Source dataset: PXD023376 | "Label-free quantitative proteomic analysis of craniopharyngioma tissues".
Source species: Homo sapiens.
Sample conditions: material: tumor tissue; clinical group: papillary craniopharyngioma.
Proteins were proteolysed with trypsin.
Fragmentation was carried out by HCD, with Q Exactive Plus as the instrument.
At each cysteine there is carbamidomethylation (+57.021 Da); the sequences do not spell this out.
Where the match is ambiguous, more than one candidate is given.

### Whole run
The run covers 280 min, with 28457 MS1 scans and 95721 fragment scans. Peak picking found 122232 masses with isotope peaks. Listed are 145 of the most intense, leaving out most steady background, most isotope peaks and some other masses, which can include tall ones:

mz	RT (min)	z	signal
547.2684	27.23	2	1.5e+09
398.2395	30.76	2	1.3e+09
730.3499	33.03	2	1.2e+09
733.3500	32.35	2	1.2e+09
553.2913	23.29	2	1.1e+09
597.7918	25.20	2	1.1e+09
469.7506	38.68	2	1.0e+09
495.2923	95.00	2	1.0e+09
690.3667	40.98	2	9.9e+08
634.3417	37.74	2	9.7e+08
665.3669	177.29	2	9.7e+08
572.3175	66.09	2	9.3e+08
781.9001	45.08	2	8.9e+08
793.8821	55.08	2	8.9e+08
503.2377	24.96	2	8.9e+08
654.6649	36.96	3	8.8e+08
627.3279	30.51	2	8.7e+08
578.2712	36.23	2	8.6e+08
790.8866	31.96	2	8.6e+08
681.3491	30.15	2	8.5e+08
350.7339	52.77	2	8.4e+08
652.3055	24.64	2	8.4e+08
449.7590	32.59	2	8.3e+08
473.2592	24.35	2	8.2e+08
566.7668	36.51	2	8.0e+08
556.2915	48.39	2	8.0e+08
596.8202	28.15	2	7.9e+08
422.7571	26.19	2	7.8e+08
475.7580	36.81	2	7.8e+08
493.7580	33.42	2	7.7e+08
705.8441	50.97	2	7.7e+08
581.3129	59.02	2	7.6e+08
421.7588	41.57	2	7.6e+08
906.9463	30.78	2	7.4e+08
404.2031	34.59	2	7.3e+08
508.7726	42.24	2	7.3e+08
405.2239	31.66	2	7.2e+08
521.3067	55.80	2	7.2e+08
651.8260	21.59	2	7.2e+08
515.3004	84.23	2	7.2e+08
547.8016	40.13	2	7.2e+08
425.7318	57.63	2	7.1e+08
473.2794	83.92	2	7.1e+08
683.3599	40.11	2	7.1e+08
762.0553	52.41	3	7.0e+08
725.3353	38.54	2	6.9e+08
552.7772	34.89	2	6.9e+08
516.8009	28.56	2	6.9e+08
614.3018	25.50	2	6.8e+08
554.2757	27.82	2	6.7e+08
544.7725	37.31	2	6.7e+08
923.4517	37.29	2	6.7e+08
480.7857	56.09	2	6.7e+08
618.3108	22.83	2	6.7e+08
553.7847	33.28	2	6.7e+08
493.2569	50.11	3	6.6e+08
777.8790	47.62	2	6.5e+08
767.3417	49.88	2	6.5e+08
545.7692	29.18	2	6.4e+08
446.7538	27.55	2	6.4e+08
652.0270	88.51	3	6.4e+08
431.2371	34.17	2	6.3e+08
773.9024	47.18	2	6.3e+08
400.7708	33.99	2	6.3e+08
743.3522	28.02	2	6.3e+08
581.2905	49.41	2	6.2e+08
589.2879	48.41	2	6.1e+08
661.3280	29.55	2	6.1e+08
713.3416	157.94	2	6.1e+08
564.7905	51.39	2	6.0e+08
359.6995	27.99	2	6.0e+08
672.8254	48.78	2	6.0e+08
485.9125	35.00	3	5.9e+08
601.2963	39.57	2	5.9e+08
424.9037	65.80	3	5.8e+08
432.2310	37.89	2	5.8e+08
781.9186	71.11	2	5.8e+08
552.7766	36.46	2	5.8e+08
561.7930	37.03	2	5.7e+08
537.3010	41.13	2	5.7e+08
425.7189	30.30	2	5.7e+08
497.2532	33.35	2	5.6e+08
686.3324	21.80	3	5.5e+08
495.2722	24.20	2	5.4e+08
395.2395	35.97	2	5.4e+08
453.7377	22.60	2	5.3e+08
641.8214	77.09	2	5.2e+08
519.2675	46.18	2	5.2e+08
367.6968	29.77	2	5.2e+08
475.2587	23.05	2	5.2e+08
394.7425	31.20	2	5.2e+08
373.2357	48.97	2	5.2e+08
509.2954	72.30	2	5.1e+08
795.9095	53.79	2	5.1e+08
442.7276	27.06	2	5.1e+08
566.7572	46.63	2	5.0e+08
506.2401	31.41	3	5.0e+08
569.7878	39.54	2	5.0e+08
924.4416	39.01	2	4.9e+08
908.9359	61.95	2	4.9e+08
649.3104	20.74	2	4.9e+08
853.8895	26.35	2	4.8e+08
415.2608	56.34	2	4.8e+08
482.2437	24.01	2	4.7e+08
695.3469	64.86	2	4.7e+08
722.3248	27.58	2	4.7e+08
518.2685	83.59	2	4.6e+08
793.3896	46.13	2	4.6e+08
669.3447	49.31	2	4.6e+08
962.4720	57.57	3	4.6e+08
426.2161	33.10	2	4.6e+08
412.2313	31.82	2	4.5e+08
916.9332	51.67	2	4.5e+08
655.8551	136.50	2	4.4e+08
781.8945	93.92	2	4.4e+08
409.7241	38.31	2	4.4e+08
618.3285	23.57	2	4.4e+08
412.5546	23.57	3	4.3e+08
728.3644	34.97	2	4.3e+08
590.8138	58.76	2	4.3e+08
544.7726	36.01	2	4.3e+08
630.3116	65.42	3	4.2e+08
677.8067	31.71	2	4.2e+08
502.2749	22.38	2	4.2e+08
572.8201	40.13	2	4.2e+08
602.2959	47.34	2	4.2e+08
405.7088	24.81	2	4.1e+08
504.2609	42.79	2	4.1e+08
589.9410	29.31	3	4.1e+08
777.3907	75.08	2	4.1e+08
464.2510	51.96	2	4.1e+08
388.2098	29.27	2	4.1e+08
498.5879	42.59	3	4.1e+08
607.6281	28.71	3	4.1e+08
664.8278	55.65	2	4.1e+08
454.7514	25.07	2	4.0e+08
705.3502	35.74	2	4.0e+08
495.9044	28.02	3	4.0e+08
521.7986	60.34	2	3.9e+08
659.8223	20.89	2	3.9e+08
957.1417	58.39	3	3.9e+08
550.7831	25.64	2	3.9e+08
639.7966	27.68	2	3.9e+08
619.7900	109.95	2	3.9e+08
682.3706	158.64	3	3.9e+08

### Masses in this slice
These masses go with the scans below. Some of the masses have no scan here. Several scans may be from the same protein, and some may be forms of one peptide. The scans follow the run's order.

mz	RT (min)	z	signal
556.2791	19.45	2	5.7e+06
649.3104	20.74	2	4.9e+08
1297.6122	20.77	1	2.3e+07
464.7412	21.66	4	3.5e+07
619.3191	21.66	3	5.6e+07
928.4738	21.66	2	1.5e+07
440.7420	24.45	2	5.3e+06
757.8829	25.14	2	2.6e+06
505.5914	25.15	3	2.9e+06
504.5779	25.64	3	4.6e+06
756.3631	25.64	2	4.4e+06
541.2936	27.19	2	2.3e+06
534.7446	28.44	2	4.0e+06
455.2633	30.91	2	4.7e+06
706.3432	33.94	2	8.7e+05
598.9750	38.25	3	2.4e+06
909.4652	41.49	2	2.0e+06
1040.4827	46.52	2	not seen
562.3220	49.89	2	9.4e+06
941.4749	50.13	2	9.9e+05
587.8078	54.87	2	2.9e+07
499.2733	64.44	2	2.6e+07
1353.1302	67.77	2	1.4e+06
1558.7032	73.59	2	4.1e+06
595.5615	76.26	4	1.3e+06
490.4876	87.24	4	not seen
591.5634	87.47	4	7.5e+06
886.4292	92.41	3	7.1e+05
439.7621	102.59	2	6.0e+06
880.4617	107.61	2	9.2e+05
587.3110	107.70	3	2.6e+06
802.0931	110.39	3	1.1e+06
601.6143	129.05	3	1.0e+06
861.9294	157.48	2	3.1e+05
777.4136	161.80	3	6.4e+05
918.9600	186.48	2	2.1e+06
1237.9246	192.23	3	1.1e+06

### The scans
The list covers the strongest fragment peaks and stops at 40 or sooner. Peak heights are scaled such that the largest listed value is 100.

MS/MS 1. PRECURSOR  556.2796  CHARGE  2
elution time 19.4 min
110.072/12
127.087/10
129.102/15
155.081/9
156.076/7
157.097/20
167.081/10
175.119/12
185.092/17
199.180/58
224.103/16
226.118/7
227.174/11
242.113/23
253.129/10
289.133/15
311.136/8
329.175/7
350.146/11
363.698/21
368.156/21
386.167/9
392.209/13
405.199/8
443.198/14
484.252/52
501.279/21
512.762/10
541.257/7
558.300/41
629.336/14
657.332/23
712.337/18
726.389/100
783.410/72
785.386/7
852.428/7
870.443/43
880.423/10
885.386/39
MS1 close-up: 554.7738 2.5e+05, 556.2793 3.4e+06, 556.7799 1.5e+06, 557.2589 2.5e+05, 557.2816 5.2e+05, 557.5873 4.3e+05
Top candidate: SGPSGPAGPTGAR, near certain
From: Collagen alpha-1(I) chain (COL1A1, P02452)
Identified fragments: int GP-CO 127.087 | int GP 155.081 | int PS-CO 157.097 | int PS-H2O 167.081 | y1 175.119 | int PS 185.092 | b3-H2O 224.103 | int GPA 226.118 | b3 242.113 | b4-H2O 311.136 | y8(2+) 363.698 | b5-H2O 368.156 | b5 386.167 | y9(2+) 392.209 | y11(2+) 484.252 | y5 501.279 | y12(2+) 512.762 | y6 558.300 | y7 629.336 | y8 726.389 | y9 783.410 | y10-H2O 852.428 | y10 870.443

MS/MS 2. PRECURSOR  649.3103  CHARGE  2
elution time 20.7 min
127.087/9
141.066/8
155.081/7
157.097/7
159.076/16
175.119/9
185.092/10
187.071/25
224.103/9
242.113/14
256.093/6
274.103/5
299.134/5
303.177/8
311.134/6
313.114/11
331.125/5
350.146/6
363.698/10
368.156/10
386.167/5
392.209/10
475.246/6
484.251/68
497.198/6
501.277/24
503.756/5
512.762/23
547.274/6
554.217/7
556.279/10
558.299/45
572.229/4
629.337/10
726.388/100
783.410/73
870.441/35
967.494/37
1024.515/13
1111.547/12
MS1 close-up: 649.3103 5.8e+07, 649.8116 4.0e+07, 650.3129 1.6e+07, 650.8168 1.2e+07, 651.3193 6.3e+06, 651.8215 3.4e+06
Compared with scan 1, this peptide measures about 186.06 Da heavier. Recurring here: that scan's y7, y8, y8(2+), y9, y9(2+), y10, y11(2+) and y12(2+). Shifted by that mass: that scan's b5 to 572.229 (b7 here).
Top candidate: GESGPSGPAGPTGAR, near certain
From: Collagen alpha-1(I) chain (COL1A1, P02452)
Identified fragments: int GP-CO 127.087 | int GP 155.081 | int PS-CO 157.097 | a2 159.076 | y1 175.119 | int PS 185.092 | b2 187.071 | int SGP-H2O 224.103 | int SGP 242.113 | b3-H2O 256.093 | b3 274.103 | int GPSG 299.134 | y3 303.177 | b4-H2O 313.114 | b4 331.125 | y8(2+) 363.698 | y9(2+) 392.209 | y11-H2O(2+) 475.246 | y11(2+) 484.251 | b6-H2O 497.198 | y5 501.277 | y12-H2O(2+) 503.756 | y12(2+) 512.762 | y13-H2O(2+) 547.274 | b7-H2O 554.217 | y13(2+) 556.279 | y6 558.299 | b7 572.229 | y7 629.337 | y8 726.388 | y9 783.410 | y10 870.441 | y11 967.494 | y12 1024.515 | y13 1111.547

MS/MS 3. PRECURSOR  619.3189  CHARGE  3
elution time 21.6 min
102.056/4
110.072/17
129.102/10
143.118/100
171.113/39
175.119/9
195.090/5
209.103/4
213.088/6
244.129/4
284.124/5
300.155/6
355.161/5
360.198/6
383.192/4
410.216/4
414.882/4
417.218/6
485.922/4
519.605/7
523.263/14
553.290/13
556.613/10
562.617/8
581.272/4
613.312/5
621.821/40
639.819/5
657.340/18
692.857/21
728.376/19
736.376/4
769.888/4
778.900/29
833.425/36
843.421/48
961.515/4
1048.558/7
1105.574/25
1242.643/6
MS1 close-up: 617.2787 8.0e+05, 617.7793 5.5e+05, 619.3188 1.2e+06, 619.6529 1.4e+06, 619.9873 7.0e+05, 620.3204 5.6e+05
Top candidate: AVETAAAHGSKPNVYANR, near certain
From: Protein-glutamine gamma-glutamyltransferase K (TGM1, P22735)
Identified fragments: imm E 102.056 | imm H 110.072 | a2 143.118 | b2 171.113 | y1 175.119 | int HG 195.090 | int AH 209.103 | int TAA 244.129 | b3 300.155 | y3 360.198 | b4-H2O 383.192 | int HGSK 410.216 | y7(2+) 417.218 | y15(3+) 519.605 | y4 523.263 | y10(2+) 553.290 | y16(3+) 562.617 | prec-H2O(3+) 613.312 | y11(2+) 621.821 | y12(2+) 657.340 | y13(2+) 692.857 | y14(2+) 728.376 | y6 736.376 | y15-H2O(2+) 769.888 | y15(2+) 778.900 | y7 833.425 | y16(2+) 843.421 | y8 961.515 | y9 1048.558 | y10 1105.574 | y11 1242.643

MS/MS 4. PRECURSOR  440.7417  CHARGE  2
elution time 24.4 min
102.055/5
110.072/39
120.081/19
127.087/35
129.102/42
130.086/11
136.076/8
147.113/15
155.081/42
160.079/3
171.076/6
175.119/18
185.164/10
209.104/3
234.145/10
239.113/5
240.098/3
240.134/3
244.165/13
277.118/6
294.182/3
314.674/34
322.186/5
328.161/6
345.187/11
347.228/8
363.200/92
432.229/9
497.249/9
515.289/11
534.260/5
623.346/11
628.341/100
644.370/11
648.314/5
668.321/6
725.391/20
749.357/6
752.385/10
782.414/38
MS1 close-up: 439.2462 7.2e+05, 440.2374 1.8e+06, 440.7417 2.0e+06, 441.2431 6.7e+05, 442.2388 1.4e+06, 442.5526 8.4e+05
Top candidate: KEFELSK, very likely
From: Lon protease homolog, mitochondrial (LONP1, P36776)
Identified fragments: imm E 102.055 | imm F 120.081 | y1-H2O 129.102 | y1-NH3 130.086 | y1 147.113 | y2 234.145 | b2-H2O 240.134 | y3 347.228 | prec-NH3(2+) 432.229 | b4 534.260 | y5 623.346 | y6 752.385

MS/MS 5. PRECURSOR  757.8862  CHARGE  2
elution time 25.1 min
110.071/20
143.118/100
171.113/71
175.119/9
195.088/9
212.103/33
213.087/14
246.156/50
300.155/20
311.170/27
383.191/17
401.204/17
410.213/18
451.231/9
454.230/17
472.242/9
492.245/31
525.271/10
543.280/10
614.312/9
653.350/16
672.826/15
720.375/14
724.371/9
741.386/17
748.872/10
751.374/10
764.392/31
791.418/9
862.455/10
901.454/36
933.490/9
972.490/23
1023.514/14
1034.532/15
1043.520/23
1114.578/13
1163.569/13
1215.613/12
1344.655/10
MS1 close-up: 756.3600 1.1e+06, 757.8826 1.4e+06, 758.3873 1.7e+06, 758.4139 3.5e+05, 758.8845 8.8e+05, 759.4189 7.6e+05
Relative to scan 3, the neutral mass is about 341.18 Da lighter. The peaks in common include that scan's b2 and b3. Moved by the same mass, divided by the ion's charge: that scan's y7 to 492.245 (y4 here), y10 to 764.392 (y7 here), y11 to 901.454 (y8 here), y11(2+) to 451.231 (y8(2+) here), y16(2+) to 672.826 (y13(2+) here).
Top candidate: AVETAAAHGSKPNVY, near certain
From: Protein-glutamine gamma-glutamyltransferase K (TGM1, P22735)
Identified fragments: imm H 110.071 | a2 143.118 | b2 171.113 | int HG 195.088 | int PN 212.103 | b3 300.155 | int PNV 311.170 | b4-H2O 383.191 | b4 401.204 | int HGSK 410.213 | y8(2+) 451.231 | b5-H2O 454.230 | b5 472.242 | y4 492.245 | b6-H2O 525.271 | b6 543.280 | b7 614.312 | y13(2+) 672.826 | prec-H2O(2+) 748.872 | b8 751.374 | y7 764.392 | y8 901.454 | y9 972.490 | b11 1023.514 | y10 1043.520 | y11 1114.578 | y12 1215.613 | y13 1344.655

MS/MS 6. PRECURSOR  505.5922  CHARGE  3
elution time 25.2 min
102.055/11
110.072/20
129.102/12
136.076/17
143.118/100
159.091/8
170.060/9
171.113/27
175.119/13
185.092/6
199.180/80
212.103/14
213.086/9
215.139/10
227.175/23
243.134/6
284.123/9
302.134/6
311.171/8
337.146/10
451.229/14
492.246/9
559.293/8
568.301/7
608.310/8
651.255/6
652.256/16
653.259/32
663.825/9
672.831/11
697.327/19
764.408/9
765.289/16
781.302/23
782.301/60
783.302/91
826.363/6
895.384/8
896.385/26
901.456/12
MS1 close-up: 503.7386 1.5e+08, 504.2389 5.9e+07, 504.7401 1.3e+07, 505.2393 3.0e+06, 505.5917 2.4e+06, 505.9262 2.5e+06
The same neutral mass as scan 5, in a different charge state and at about the same time. Recurring here: scan 5's b2, y4, y8, y8(2+) and y13(2+).
Top candidate: AVETAAAHGSKPNVY, very likely
From: Protein-glutamine gamma-glutamyltransferase K (TGM1, P22735)
Identified fragments: imm E 102.055 | imm H 110.072 | imm Y 136.076 | a2 143.118 | b2 171.113 | int ETA-H2O 284.123 | int ETA 302.134 | int PNV 311.171 | y8(2+) 451.229 | y4 492.246 | y12(2+) 608.310 | y13-H2O(2+) 663.825 | y13(2+) 672.831 | y8 901.456

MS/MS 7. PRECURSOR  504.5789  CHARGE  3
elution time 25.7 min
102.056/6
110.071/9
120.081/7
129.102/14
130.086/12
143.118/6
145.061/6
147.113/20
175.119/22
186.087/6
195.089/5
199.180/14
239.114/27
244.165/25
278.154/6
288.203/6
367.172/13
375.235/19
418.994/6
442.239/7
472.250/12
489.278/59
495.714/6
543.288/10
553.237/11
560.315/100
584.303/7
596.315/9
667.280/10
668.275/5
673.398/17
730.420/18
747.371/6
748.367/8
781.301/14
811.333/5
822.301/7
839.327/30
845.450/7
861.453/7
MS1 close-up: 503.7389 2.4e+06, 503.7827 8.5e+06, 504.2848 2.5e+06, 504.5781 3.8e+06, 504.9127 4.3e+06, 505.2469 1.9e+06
Top candidate: THQGENN[Deamidated]GLANSIR, near certain
From: Laminin subunit alpha-3 (LAMA3, Q16787)
Identified fragments: imm E 102.056 | imm H 110.071 | y1 175.119 | int QG 186.087 | b2 239.114 | y2 288.203 | b3 367.172 | y3 375.235 | y4-NH3 472.250 | y4 489.278 | y5-NH3 543.288 | b5 553.237 | y5 560.315 | b6 667.280 | y6 673.398 | y7 730.420 | a8 811.333 | b8-NH3 822.301 | b8 839.327 | y8 845.450

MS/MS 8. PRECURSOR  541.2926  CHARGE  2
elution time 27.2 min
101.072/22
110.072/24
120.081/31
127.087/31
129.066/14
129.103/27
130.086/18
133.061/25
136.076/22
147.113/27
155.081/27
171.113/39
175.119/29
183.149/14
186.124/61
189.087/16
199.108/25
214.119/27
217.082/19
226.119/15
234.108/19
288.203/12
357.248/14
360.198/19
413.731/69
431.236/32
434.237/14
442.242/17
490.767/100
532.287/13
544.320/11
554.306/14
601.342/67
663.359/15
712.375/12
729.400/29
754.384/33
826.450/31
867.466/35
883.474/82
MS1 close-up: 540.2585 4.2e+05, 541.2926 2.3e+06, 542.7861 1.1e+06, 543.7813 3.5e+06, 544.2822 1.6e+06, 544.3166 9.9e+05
Top candidate: TPGPQGIAGQR, near certain
From: Collagen alpha-1(I) chain (COL1A1, P02452)
Identified fragments: imm Q 101.072 | int PG-CO 127.087 | int AG 129.066 | int PG 155.081 | a2 171.113 | y1 175.119 | b2 199.108 | int PQ 226.119 | y3 360.198 | y8(2+) 413.731 | y4 431.236 | y9(2+) 442.242 | y10(2+) 490.767 | prec-H2O(2+) 532.287 | y5 544.320 | y6 601.342 | y7-NH3 712.375 | y7 729.400 | y8 826.450 | y9 883.474

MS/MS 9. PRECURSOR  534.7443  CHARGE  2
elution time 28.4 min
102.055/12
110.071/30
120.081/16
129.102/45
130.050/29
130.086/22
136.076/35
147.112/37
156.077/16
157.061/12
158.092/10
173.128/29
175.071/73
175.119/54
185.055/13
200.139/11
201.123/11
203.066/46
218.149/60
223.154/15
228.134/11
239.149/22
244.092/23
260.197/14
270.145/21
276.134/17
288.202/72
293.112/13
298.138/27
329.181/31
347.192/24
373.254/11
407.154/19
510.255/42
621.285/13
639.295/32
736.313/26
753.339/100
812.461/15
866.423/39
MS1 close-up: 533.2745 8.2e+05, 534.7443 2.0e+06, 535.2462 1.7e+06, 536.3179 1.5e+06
Top candidate: DSLNEYEAK, near certain
From: Laminin subunit alpha-3 (LAMA3, Q16787)
Identified fragments: imm E 102.055 | y1-H2O 129.102 | y1-NH3 130.086 | imm Y 136.076 | y1 147.112 | a2 175.071 | b2-H2O 185.055 | y2-H2O 200.139 | y2-NH3 201.123 | b2 203.066 | y2 218.149 | int LN 228.134 | int NE 244.092 | int EY 293.112 | b3-H2O 298.138 | y3-H2O 329.181 | y3 347.192 | int NEY 407.154 | y4 510.255 | y5-H2O 621.285 | y5 639.295 | y6-NH3 736.313 | y6 753.339 | y7 866.423

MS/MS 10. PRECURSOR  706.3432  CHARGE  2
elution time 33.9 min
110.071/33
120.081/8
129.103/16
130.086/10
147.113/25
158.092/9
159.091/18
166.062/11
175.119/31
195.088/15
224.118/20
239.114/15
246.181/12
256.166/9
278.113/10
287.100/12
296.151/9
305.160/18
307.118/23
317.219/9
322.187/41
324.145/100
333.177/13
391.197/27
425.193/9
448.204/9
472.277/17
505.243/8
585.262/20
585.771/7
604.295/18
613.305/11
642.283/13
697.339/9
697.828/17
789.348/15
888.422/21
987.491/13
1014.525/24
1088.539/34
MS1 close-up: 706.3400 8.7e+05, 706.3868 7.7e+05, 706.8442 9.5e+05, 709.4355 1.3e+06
Top candidate: WHTVVFGHDGEK, near certain
From: Laminin subunit alpha-3 (LAMA3, Q16787)
Identified fragments: imm H 110.071 | imm F 120.081 | y1-H2O 129.103 | y1-NH3 130.086 | y1 147.113 | imm W 159.091 | int GH 195.088 | int HT 239.114 | a2 296.151 | b2 324.145 | y3 333.177 | b3 425.193 | y4 448.204 | y5 585.262 | y11-H2O(2+) 604.295 | y11(2+) 613.305 | y6 642.283 | prec-H2O(2+) 697.339 | prec-NH3(2+) 697.828 | y7 789.348 | y8 888.422 | y9 987.491 | y10 1088.539

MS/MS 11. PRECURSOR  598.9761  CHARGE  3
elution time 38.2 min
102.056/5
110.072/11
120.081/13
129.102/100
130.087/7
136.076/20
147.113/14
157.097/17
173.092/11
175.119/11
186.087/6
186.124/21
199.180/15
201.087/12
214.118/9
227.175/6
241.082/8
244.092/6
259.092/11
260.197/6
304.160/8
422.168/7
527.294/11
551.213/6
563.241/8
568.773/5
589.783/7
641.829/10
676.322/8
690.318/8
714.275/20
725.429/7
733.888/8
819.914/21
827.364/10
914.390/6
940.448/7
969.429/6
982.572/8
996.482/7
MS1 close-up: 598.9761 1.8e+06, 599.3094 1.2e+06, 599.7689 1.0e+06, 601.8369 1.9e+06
Top candidate: GVGDAINN[Deamidated]GRDHSIQIK, very likely; GVGDAIN[Deamidated]NGRDHSIQIK, long shot
Positional isomers that this scan does not fully resolve.
From: Laminin subunit alpha-3 (LAMA3, Q16787)
Identified fragments, taking the likeliest candidate: imm H 110.072 | a2 129.102 | y1-NH3 130.087 | y1 147.113 | b2 157.097 | a3 186.124 | b3 214.118 | int GDA 244.092 | y2 260.197 | y9(2+) 527.294 | y11(2+) 641.829 | y6 725.429 | y13(2+) 733.888 | y15(2+) 819.914

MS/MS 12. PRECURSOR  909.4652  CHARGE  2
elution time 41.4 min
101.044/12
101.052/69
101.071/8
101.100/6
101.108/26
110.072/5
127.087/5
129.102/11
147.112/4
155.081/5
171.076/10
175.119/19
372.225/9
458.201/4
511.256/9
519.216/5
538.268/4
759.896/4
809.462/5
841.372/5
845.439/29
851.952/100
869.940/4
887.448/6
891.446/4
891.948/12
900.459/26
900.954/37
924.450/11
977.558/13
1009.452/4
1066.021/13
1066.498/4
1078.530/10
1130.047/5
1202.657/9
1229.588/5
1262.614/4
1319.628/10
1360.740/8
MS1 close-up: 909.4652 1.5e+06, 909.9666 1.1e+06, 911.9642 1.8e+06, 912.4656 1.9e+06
Top candidate: DRGETGPAGPAGPVGPVGAR, very likely
From: Collagen alpha-1(I) chain (COL1A1, P02452)
Identified fragments: int GP-CO 127.087 | int GP 155.081 | y1 175.119 | b4 458.201 | y9 809.462 | b9 841.372 | y19(2+) 851.952 | prec-H2O(2+) 900.459 | prec-NH3(2+) 900.954 | y11 977.558 | b11 1009.452 | b12 1066.498 | y14 1202.657 | b14 1262.614 | b15 1319.628 | y16 1360.740

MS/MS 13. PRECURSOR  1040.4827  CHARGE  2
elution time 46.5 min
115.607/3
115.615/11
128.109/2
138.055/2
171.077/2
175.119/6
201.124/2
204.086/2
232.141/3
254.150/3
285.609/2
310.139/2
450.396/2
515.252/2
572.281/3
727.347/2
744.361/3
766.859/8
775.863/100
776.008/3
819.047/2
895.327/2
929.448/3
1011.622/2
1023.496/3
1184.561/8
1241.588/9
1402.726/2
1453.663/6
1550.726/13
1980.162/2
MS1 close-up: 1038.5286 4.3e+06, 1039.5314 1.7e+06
Top candidate: ASLEEPPDGPSAGQATGPGEGR, very likely
From: Phosphatidylserine synthase 2 (PTDSS2, Q9BVG9)
Identified fragments: y1 175.119 | int SL 201.124 | y2 232.141 | b3-H2O 254.150 | int PPD 310.139 | y5 515.252 | y6 572.281 | y16(2+) 727.347 | y8 744.361 | y17-H2O(2+) 766.859 | y17(2+) 775.863 | y10 929.448 | y13 1184.561 | y14 1241.588 | y16 1453.663 | y17 1550.726

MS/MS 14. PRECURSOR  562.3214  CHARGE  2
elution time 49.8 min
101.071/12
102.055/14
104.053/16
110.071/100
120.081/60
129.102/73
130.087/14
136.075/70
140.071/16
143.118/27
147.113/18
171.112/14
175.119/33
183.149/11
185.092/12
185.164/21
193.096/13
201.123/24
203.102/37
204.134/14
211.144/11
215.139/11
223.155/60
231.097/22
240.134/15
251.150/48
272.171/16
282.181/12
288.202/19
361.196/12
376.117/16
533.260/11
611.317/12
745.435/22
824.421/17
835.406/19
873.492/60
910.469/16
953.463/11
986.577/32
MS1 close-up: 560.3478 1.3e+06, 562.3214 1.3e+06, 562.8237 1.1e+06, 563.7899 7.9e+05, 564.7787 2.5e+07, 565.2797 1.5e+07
Top candidate: HLQNLFVPR, near certain
From: Ral GTPase-activating protein subunit beta (RALGAPB, Q86X10)
Identified fragments: imm Q 101.071 | imm H 110.071 | imm F 120.081 | y1 175.119 | a2 223.155 | b2 251.150 | y2 272.171 | b3-H2O 361.196 | y6 745.435 | y7 873.492 | y8 986.577

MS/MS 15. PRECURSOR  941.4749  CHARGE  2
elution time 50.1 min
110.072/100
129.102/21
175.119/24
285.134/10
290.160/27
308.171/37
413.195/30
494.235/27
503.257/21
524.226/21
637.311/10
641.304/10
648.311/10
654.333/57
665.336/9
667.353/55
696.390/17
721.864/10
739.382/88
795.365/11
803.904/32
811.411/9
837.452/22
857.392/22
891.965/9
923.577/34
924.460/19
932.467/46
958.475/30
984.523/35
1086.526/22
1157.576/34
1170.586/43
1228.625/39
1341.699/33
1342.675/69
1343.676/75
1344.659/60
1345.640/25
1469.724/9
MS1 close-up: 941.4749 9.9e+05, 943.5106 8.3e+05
Top candidate: QFHQLAAQGPQECLVR, near certain
From: Dysferlin (DYSF, O75923)
Identified fragments: imm H 110.072 | y1 175.119 | b3 413.195 | b4-NH3 524.226 | b5-NH3 637.311 | b5 654.333 | y14(2+) 803.904 | b8 924.460 | prec-H2O(2+) 932.467 | y8 958.475 | y9 1086.526 | y10 1157.576 | y11 1228.625 | y12 1341.699

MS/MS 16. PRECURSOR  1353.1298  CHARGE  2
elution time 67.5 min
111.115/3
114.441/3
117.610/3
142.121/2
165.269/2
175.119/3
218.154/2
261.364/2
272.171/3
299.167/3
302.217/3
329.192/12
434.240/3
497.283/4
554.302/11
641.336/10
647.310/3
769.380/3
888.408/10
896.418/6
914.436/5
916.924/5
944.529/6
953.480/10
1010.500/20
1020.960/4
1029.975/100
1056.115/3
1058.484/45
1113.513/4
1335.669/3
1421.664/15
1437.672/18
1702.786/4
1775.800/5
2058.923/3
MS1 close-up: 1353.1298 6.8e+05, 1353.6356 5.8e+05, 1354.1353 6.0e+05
Top candidate: GFSGLQGPP[Oxidation]GPP[Oxidation]GSP[Oxidation]GEQGPSGASGPAGPR, long shot
From: Collagen alpha-1(I) chain (COL1A1, P02452), if the peptide is right
Identified fragments: y1 175.119 | y2 272.171 | y3 329.192 | y5 497.283 | y6 554.302 | y7 641.336 | b7 647.310 | y20(2+) 896.418 | b10 914.436 | y11 953.480 | y12 1010.500 | y23-H2O(2+) 1020.960 | y23(2+) 1029.975 | y24(2+) 1058.484 | y25-H2O(2+) 1113.513 | y16 1437.672 | y23 2058.923

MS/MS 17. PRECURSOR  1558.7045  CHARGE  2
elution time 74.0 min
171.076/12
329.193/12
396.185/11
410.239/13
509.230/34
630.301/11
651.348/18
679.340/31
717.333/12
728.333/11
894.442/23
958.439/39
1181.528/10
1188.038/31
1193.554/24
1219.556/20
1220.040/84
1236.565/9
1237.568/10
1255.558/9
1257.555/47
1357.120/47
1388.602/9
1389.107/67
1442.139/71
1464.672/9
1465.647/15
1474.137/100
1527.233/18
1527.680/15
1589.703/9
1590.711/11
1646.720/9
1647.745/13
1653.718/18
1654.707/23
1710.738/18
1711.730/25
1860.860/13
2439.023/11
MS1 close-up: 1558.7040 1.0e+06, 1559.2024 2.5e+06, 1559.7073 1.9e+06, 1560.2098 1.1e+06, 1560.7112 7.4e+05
Top candidate: GLP[Oxidation]GP[Oxidation]PGAP[Oxidation]GPQGFQGPP[Oxidation]GEP[Oxidation]GEP[Oxidation]GASGPM[Oxidation]GPR, long shot; GLP[Oxidation]GPP[Oxidation]GAP[Oxidation]GPQGFQGP[Oxidation]PGEP[Oxidation]GEP[Oxidation]GASGPM[Oxidation]GPR, long shot
Positional isomers that this scan does not fully resolve.
From: Collagen alpha-1(I) chain (COL1A1, P02452), if the peptide is right
Identified fragments, taking the likeliest candidate: y3 329.193 | int P[Oxidation]GPQ 396.185 | y6 630.301 | a8 651.348 | b8 679.340 | y7 717.333 | y10-CH4SO 894.442 | y10 958.439 | y13-CH4SO 1193.554 | y13 1257.555 | y17 1653.718 | y18 1710.738 | y18 M+1 1711.730

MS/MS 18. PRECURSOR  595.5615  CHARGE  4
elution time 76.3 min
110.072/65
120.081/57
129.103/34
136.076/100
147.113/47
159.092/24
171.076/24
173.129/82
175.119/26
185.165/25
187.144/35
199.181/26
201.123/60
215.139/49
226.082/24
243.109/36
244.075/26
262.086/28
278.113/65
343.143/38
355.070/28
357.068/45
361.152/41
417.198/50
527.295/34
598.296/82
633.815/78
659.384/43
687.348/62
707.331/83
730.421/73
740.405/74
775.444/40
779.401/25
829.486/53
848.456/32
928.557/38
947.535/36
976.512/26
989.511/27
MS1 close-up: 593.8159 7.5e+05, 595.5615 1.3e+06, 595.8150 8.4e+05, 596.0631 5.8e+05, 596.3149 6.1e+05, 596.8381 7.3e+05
Top candidate: EYRPHLVDQGAM[Oxidation]LLNVSGHVK, very likely
From: Protein-glutamine gamma-glutamyltransferase K (TGM1, P22735)
Identified fragments: imm H 110.072 | y1-H2O 129.103 | imm Y 136.076 | y1 147.113 | y5 527.295 | b10(2+) 598.296 | b11(2+) 633.815 | b12(2+) 707.331 | y7 740.405

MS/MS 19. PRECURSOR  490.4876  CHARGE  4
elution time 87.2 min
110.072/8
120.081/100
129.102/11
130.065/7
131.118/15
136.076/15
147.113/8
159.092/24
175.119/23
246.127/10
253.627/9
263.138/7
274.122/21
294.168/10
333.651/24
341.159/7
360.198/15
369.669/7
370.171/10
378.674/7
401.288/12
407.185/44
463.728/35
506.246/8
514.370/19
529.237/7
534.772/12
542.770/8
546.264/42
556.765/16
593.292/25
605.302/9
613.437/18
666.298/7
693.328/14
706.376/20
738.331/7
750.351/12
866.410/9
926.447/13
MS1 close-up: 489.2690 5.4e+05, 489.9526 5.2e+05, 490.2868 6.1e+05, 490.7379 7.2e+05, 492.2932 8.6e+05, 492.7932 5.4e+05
Top candidate: RDEAGHFLWPGFGENAR, near certain
From: Phosphoenolpyruvate carboxykinase [GTP], mitochondrial (PCK2, Q16822)
Identified fragments: imm H 110.072 | imm F 120.081 | imm W 159.092 | y1 175.119 | b6(2+) 333.651 | int WPG 341.159 | y3 360.198 | b7(2+) 407.185 | b8(2+) 463.728 | b5 529.237 | y5 546.264 | b9(2+) 556.765 | b6 666.298 | y6 693.328 | y7 750.351 | b8 926.447

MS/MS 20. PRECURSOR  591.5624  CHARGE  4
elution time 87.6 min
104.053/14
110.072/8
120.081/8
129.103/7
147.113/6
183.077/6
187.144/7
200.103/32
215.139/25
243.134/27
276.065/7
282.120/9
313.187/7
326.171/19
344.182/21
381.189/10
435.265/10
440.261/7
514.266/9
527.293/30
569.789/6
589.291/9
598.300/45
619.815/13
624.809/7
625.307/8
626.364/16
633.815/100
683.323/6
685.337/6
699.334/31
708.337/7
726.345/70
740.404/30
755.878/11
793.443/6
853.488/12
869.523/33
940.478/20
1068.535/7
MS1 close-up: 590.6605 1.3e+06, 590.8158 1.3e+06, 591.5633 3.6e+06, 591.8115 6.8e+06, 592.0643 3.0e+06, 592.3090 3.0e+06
Relative to scan 18, the neutral mass is about 16.00 Da lighter. Recurring here: that scan's b10(2+), b11(2+), y1, y5 and y7. Moved by the same mass, divided by the ion's charge: that scan's b12(2+) to 699.334.
Top candidate: EYRPHLVDQGAMLLNVSGHVK, near certain
From: Protein-glutamine gamma-glutamyltransferase K (TGM1, P22735)
Identified fragments: imm M 104.053 | imm H 110.072 | y1-H2O 129.103 | y1 147.113 | int SGH 282.120 | int VSGH 381.189 | y4 440.261 | y5 527.293 | b9(2+) 569.789 | b10-H2O(2+) 589.291 | b10(2+) 598.300 | b11-H2O(2+) 624.809 | b11-NH3(2+) 625.307 | y6 626.364 | b11(2+) 633.815 | b5 683.323 | b12(2+) 699.334 | y7 740.404 | b13(2+) 755.878 | y8 853.488

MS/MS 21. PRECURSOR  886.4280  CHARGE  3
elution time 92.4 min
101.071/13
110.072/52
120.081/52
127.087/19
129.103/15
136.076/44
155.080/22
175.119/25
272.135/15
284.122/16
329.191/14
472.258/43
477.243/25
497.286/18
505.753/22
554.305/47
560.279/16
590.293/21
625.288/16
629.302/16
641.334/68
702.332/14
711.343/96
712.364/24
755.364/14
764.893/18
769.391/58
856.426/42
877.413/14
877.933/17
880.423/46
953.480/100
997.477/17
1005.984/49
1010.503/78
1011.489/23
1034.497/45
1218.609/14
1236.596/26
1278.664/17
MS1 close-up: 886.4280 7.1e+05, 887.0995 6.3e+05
Top candidate: GFSGLQGPPGPPGSPGEQGPSGASGPAGPR, very likely
From: Collagen alpha-1(I) chain (COL1A1, P02452)
Identified fragments: imm Q 101.071 | imm F 120.081 | int GP-CO 127.087 | int GP 155.080 | y1 175.119 | int PGE 284.122 | y3 329.191 | y11(2+) 477.243 | y5 497.286 | y12(2+) 505.753 | y6 554.305 | b6 590.293 | b7-H2O 629.302 | y7 641.334 | y16-H2O(2+) 702.332 | y16(2+) 711.343 | y8 712.364 | y9 769.391 | y10 856.426 | y20(2+) 880.423 | y11 953.480 | y23-NH3(2+) 997.477 | y23(2+) 1005.984 | y12 1010.503 | y24(2+) 1034.497 | b14 1236.596

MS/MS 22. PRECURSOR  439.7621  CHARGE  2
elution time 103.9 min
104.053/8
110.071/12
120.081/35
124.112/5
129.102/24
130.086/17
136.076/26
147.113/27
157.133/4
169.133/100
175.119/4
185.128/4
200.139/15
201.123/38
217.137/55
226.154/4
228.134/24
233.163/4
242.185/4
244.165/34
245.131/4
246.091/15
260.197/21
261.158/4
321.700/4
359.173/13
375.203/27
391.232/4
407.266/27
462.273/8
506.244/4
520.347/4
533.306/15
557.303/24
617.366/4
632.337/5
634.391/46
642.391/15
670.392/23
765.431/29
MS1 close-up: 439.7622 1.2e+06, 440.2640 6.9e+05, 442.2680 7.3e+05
Top candidate: LMNIFLK, near certain
From: Complement C3 (C3, P01024)
Identified fragments: imm M 104.053 | imm F 120.081 | y1-H2O 129.102 | y1-NH3 130.086 | y1 147.113 | a2 217.137 | y2-H2O 242.185 | b2 245.131 | y2 260.197 | b3 359.173 | int NIF 375.203 | y3 407.266 | int MNIF 506.244 | y4 520.347 | y5-NH3 617.366 | y5 634.391 | y6 765.431

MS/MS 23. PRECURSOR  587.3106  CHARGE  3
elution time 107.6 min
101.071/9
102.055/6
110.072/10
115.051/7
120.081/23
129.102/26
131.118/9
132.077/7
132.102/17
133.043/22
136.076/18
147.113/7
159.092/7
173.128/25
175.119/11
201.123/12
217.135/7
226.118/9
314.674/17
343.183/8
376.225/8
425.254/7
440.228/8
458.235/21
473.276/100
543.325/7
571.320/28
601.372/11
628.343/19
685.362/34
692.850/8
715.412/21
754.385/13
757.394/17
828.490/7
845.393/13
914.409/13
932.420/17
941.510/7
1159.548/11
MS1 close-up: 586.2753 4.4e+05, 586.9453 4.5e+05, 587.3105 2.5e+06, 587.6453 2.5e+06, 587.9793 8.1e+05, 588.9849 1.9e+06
Top candidate: RDVSLGGCSLNKPPFL, near certain
From: Laminin subunit alpha-3 (LAMA3, Q16787)
Identified fragments: int GG 115.051 | imm F 120.081 | y1 132.102 | imm C(cam) 133.043 | int SL-CO 173.128 | int SL 201.123 | b6(2+) 314.674 | b7(2+) 343.183 | y3 376.225 | b4-H2O 440.228 | b4 458.235 | y4 473.276 | a5 543.325 | b5 571.320 | y5 601.372 | b6 628.343 | b7 685.362 | b13(2+) 692.850 | y6 715.412 | y7 828.490 | b8 845.393 | b9-H2O 914.409 | b9 932.420 | b11 1159.548

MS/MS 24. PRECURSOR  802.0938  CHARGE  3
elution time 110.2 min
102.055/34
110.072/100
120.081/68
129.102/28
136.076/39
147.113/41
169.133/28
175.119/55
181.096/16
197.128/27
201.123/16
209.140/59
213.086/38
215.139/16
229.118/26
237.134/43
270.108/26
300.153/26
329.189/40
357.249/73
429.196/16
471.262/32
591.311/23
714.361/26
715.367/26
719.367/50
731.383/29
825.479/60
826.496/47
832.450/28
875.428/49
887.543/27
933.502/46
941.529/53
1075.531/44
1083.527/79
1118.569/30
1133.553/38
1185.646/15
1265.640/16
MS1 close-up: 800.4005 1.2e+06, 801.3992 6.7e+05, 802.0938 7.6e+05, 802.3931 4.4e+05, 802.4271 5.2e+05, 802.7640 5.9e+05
Top candidate: VPTQPHAPIPTFGQTIQTTVDR, very likely
From: Laminin subunit alpha-3 (LAMA3, Q16787)
Identified fragments: imm H 110.072 | imm F 120.081 | a2 169.133 | y1 175.119 | b2 197.128 | b9(2+) 471.262 | y5 591.311 | b7-NH3 714.361 | y6 719.367 | b7 731.383 | y7 832.450 | y8 933.502 | b9 941.529 | y10 1118.569 | y11 1265.640

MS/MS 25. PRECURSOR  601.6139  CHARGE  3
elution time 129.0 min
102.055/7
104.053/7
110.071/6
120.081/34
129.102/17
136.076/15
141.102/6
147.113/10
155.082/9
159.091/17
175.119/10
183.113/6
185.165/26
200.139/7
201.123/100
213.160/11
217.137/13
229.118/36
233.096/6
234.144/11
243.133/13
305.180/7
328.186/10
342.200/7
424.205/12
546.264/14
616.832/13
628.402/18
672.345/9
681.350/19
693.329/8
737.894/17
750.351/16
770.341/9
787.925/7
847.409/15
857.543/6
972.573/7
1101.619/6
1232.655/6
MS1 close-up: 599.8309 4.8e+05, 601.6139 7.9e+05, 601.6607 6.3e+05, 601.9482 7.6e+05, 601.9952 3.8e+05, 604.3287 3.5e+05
Relative to scan 19, the neutral mass is about 156.10 Da lighter. Recurring here: that scan's y1, y5, y6 and y7. Moved by the same mass: scan 19's b8 to 770.341 (b7 here).
Top candidate: DEAGHFLWPGFGENAR, very likely
From: Phosphoenolpyruvate carboxykinase [GTP], mitochondrial (PCK2, Q16822)
Identified fragments: imm E 102.055 | imm H 110.071 | imm F 120.081 | imm W 159.091 | y1 175.119 | y8(2+) 424.205 | y5 546.264 | y6 693.329 | y7 750.351 | b7 770.341 | y8 847.409

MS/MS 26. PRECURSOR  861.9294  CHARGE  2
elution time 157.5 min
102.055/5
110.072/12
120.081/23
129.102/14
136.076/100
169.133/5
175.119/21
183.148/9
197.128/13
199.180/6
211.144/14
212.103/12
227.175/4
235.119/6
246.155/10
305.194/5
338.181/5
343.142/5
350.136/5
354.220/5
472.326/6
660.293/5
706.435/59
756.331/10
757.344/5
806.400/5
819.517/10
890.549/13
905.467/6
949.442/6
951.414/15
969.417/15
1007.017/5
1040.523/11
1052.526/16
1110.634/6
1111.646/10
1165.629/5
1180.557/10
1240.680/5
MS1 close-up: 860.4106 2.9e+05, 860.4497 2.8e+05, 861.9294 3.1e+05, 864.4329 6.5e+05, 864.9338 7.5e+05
Top candidate: SQPNMLFVEIPEYR, very likely
From: Nuclear factor of activated T-cells, cytoplasmic 2 (NFATC2, Q13469)
Identified fragments: imm E 102.055 | imm F 120.081 | imm Y 136.076 | y1 175.119 | y2 338.181 | int PNM 343.142 | y6 806.400 | y7 905.467 | y8 1052.526 | y9 1165.629

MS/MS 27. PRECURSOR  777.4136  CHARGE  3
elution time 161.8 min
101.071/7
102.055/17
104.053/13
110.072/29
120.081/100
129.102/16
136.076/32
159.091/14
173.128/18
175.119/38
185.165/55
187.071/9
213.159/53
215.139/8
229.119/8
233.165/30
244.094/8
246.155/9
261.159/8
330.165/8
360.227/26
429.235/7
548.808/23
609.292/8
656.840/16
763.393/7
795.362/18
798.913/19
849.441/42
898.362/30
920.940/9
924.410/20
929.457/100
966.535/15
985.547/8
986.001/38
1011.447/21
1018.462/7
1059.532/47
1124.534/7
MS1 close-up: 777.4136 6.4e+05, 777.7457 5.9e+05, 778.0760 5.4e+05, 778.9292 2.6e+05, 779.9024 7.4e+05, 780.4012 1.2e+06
Top candidate: VLFICTANVTDTIPEPLRDR, very likely
From: Lon protease homolog, mitochondrial (LONP1, P36776)
Identified fragments: imm E 102.055 | imm F 120.081 | y1 175.119 | a2 185.165 | b2 213.159 | int TI 215.139 | int LF-CO 233.165 | int LF 261.159 | int DTI 330.165 | b3 360.227 | y9(2+) 548.808 | y11(2+) 656.840 | y13(2+) 763.393 | y14(2+) 798.913 | y15(2+) 849.441 | y16-NH3(2+) 920.940 | y16(2+) 929.457 | y17(2+) 986.001 | y18(2+) 1059.532

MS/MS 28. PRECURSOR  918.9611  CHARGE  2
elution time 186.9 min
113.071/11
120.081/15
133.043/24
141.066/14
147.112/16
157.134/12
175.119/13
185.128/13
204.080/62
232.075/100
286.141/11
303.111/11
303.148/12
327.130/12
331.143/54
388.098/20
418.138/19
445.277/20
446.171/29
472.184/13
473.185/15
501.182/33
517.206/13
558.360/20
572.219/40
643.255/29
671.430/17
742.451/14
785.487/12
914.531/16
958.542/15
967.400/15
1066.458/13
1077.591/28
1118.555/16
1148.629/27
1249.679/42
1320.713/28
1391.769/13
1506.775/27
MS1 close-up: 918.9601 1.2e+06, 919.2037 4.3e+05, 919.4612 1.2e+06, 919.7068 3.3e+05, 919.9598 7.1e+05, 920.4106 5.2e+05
Top candidate: CAVDAATAYENILNAIK, near certain
From: Laminin subunit alpha-3 (LAMA3, Q16787)
Identified fragments: a1 133.043 | y1 147.112 | int AI-CO 157.134 | int AI 185.128 | a2 204.080 | b2 232.075 | int AVD 286.141 | a3 303.148 | b3 331.143 | y4 445.277 | b4 446.171 | b5 517.206 | y5 558.360 | y7 785.487 | y8 914.531 | y9 1077.591 | y10 1148.629 | y11 1249.679 | y12 1320.713 | y14 1506.775

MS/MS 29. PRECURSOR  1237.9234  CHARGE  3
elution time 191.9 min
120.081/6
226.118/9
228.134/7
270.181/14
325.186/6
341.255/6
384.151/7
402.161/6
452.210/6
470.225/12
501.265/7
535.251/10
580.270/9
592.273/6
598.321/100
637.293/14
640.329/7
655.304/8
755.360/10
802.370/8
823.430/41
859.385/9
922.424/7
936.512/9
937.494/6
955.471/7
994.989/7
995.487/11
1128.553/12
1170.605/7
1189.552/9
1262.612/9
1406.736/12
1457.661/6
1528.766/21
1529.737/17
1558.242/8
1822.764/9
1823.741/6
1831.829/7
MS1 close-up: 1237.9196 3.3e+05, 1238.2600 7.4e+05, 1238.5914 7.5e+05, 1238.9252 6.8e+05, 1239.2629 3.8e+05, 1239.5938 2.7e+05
Top candidate: TGDAGPVGPP[Oxidation]GPP[Oxidation]GPP[Oxidation]GP[Oxidation]PGPPSAGFDFSFLPQPPQEK, long shot; TGDAGPVGP[Oxidation]PGPP[Oxidation]GPP[Oxidation]GPP[Oxidation]GPPSAGFDFSFLPQPPQEK, long shot
Positional isomers that this scan does not fully resolve.
From: Collagen alpha-1(I) chain (COL1A1, P02452), if the peptide is right
Identified fragments, taking the likeliest candidate: imm F 120.081 | int PQ 226.118 | int AGPV 325.186 | b5-H2O 384.151 | b5 402.161 | int PPQE 452.210 | y4 501.265 | int PP[Oxidation]GPP[Oxidation]G 535.251 | b7-H2O 580.270 | y5 598.321 | b8-H2O 637.293 | b8 655.304 | y7 823.430 | b11 922.424 | y8 936.512 | y18(2+) 994.989 | y18(2+) M+1 995.487 | y21(2+) 1128.553 | y10 1170.605 | b14 1189.552

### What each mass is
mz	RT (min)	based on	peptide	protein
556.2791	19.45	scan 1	SGPSGPAGPTGAR	COL1A1
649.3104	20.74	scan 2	GESGPSGPAGPTGAR	COL1A1
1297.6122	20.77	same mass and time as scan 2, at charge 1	GESGPSGPAGPTGAR	COL1A1
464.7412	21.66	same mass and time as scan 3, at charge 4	AVETAAAHGSKPNVYANR	TGM1
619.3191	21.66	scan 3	AVETAAAHGSKPNVYANR	TGM1
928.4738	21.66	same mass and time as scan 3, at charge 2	AVETAAAHGSKPNVYANR	TGM1
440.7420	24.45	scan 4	KEFELSK	LONP1
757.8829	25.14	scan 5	AVETAAAHGSKPNVY	TGM1
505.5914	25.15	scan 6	AVETAAAHGSKPNVY	TGM1
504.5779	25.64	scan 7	THQGENN[Deamidated]GLANSIR	LAMA3
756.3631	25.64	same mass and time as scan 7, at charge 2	THQGENN[Deamidated]GLANSIR	LAMA3
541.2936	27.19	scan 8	TPGPQGIAGQR	COL1A1
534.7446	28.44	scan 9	DSLNEYEAK	LAMA3
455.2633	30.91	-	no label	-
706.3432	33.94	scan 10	WHTVVFGHDGEK	LAMA3
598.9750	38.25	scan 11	GVGDAINN[Deamidated]GRDHSIQIK (site uncertain)	LAMA3
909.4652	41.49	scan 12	DRGETGPAGPAGPVGPVGAR	COL1A1
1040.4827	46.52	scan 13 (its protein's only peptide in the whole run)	ASLEEPPDGPSAGQATGPGEGR	PTDSS2 (rests on one peptide)
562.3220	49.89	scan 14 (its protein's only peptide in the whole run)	HLQNLFVPR	RALGAPB (rests on one peptide)
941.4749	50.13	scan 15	QFHQLAAQGPQECLVR	DYSF
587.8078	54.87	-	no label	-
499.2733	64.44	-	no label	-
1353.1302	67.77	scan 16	GFSGLQGPP[Oxidation]GPP[Oxidation]GSP[Oxidation]GEQGPSGASGPAGPR (only a guess)	COL1A1, if the peptide is right
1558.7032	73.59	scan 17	GLP[Oxidation]GP[Oxidation]PGAP[Oxidation]GPQGFQGPP[Oxidation]GEP[Oxidation]GEP[Oxidation]GASGPM[Oxidation]GPR (only a guess)	COL1A1, if the peptide is right
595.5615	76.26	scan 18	EYRPHLVDQGAM[Oxidation]LLNVSGHVK	TGM1
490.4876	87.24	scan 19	RDEAGHFLWPGFGENAR	PCK2
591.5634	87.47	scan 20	EYRPHLVDQGAMLLNVSGHVK	TGM1
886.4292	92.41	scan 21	GFSGLQGPPGPPGSPGEQGPSGASGPAGPR	COL1A1
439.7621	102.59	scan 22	LMNIFLK	C3
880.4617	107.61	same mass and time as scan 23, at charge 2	RDVSLGGCSLNKPPFL	LAMA3
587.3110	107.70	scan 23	RDVSLGGCSLNKPPFL	LAMA3
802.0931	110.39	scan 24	VPTQPHAPIPTFGQTIQTTVDR	LAMA3
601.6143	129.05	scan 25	DEAGHFLWPGFGENAR	PCK2
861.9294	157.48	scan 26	SQPNMLFVEIPEYR	NFATC2
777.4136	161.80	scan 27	VLFICTANVTDTIPEPLRDR	LONP1
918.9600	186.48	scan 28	CAVDAATAYENILNAIK	LAMA3
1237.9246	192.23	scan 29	TGDAGPVGPP[Oxidation]GPP[Oxidation]GPP[Oxidation]GP[Oxidation]PGPPSAGFDFSFLPQPPQEK (only a guess)	COL1A1, if the peptide is right

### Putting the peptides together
- Scans 1, 2, 8, 12 and 21: 5 peptides of Collagen alpha-1(I) chain (COL1A1, P02452). These scans cover residues 782-796, 948-958, 1065-1084 and 1112-1141 of its 1464 residues. Scans 16, 17 and 29 may belong here too.
- Scans 3, 5, 6, 18 and 20: 3 peptides of Protein-glutamine gamma-glutamyltransferase K (TGM1, P22735). These scans cover residues 556-573 and 654-674 of its 817 residues.
- Scans 4 and 27: 2 peptides of Lon protease homolog, mitochondrial (LONP1, P36776). These scans cover residues 368-374 and 633-652 of its 959 residues.
- Scans 7, 9, 10, 11, 23, 24 and 28: 7 peptides of Laminin subunit alpha-3 (LAMA3, Q16787). These scans cover residues 2012-2034, 2171-2187, 2611-2632, 2669-2685, 2920-2935 and 3068-3079 of its 3333 residues.
- Scans 19 and 25: 2 peptides of Phosphoenolpyruvate carboxykinase [GTP], mitochondrial (PCK2, Q16822). These scans cover residues 537-553 of its 640 residues.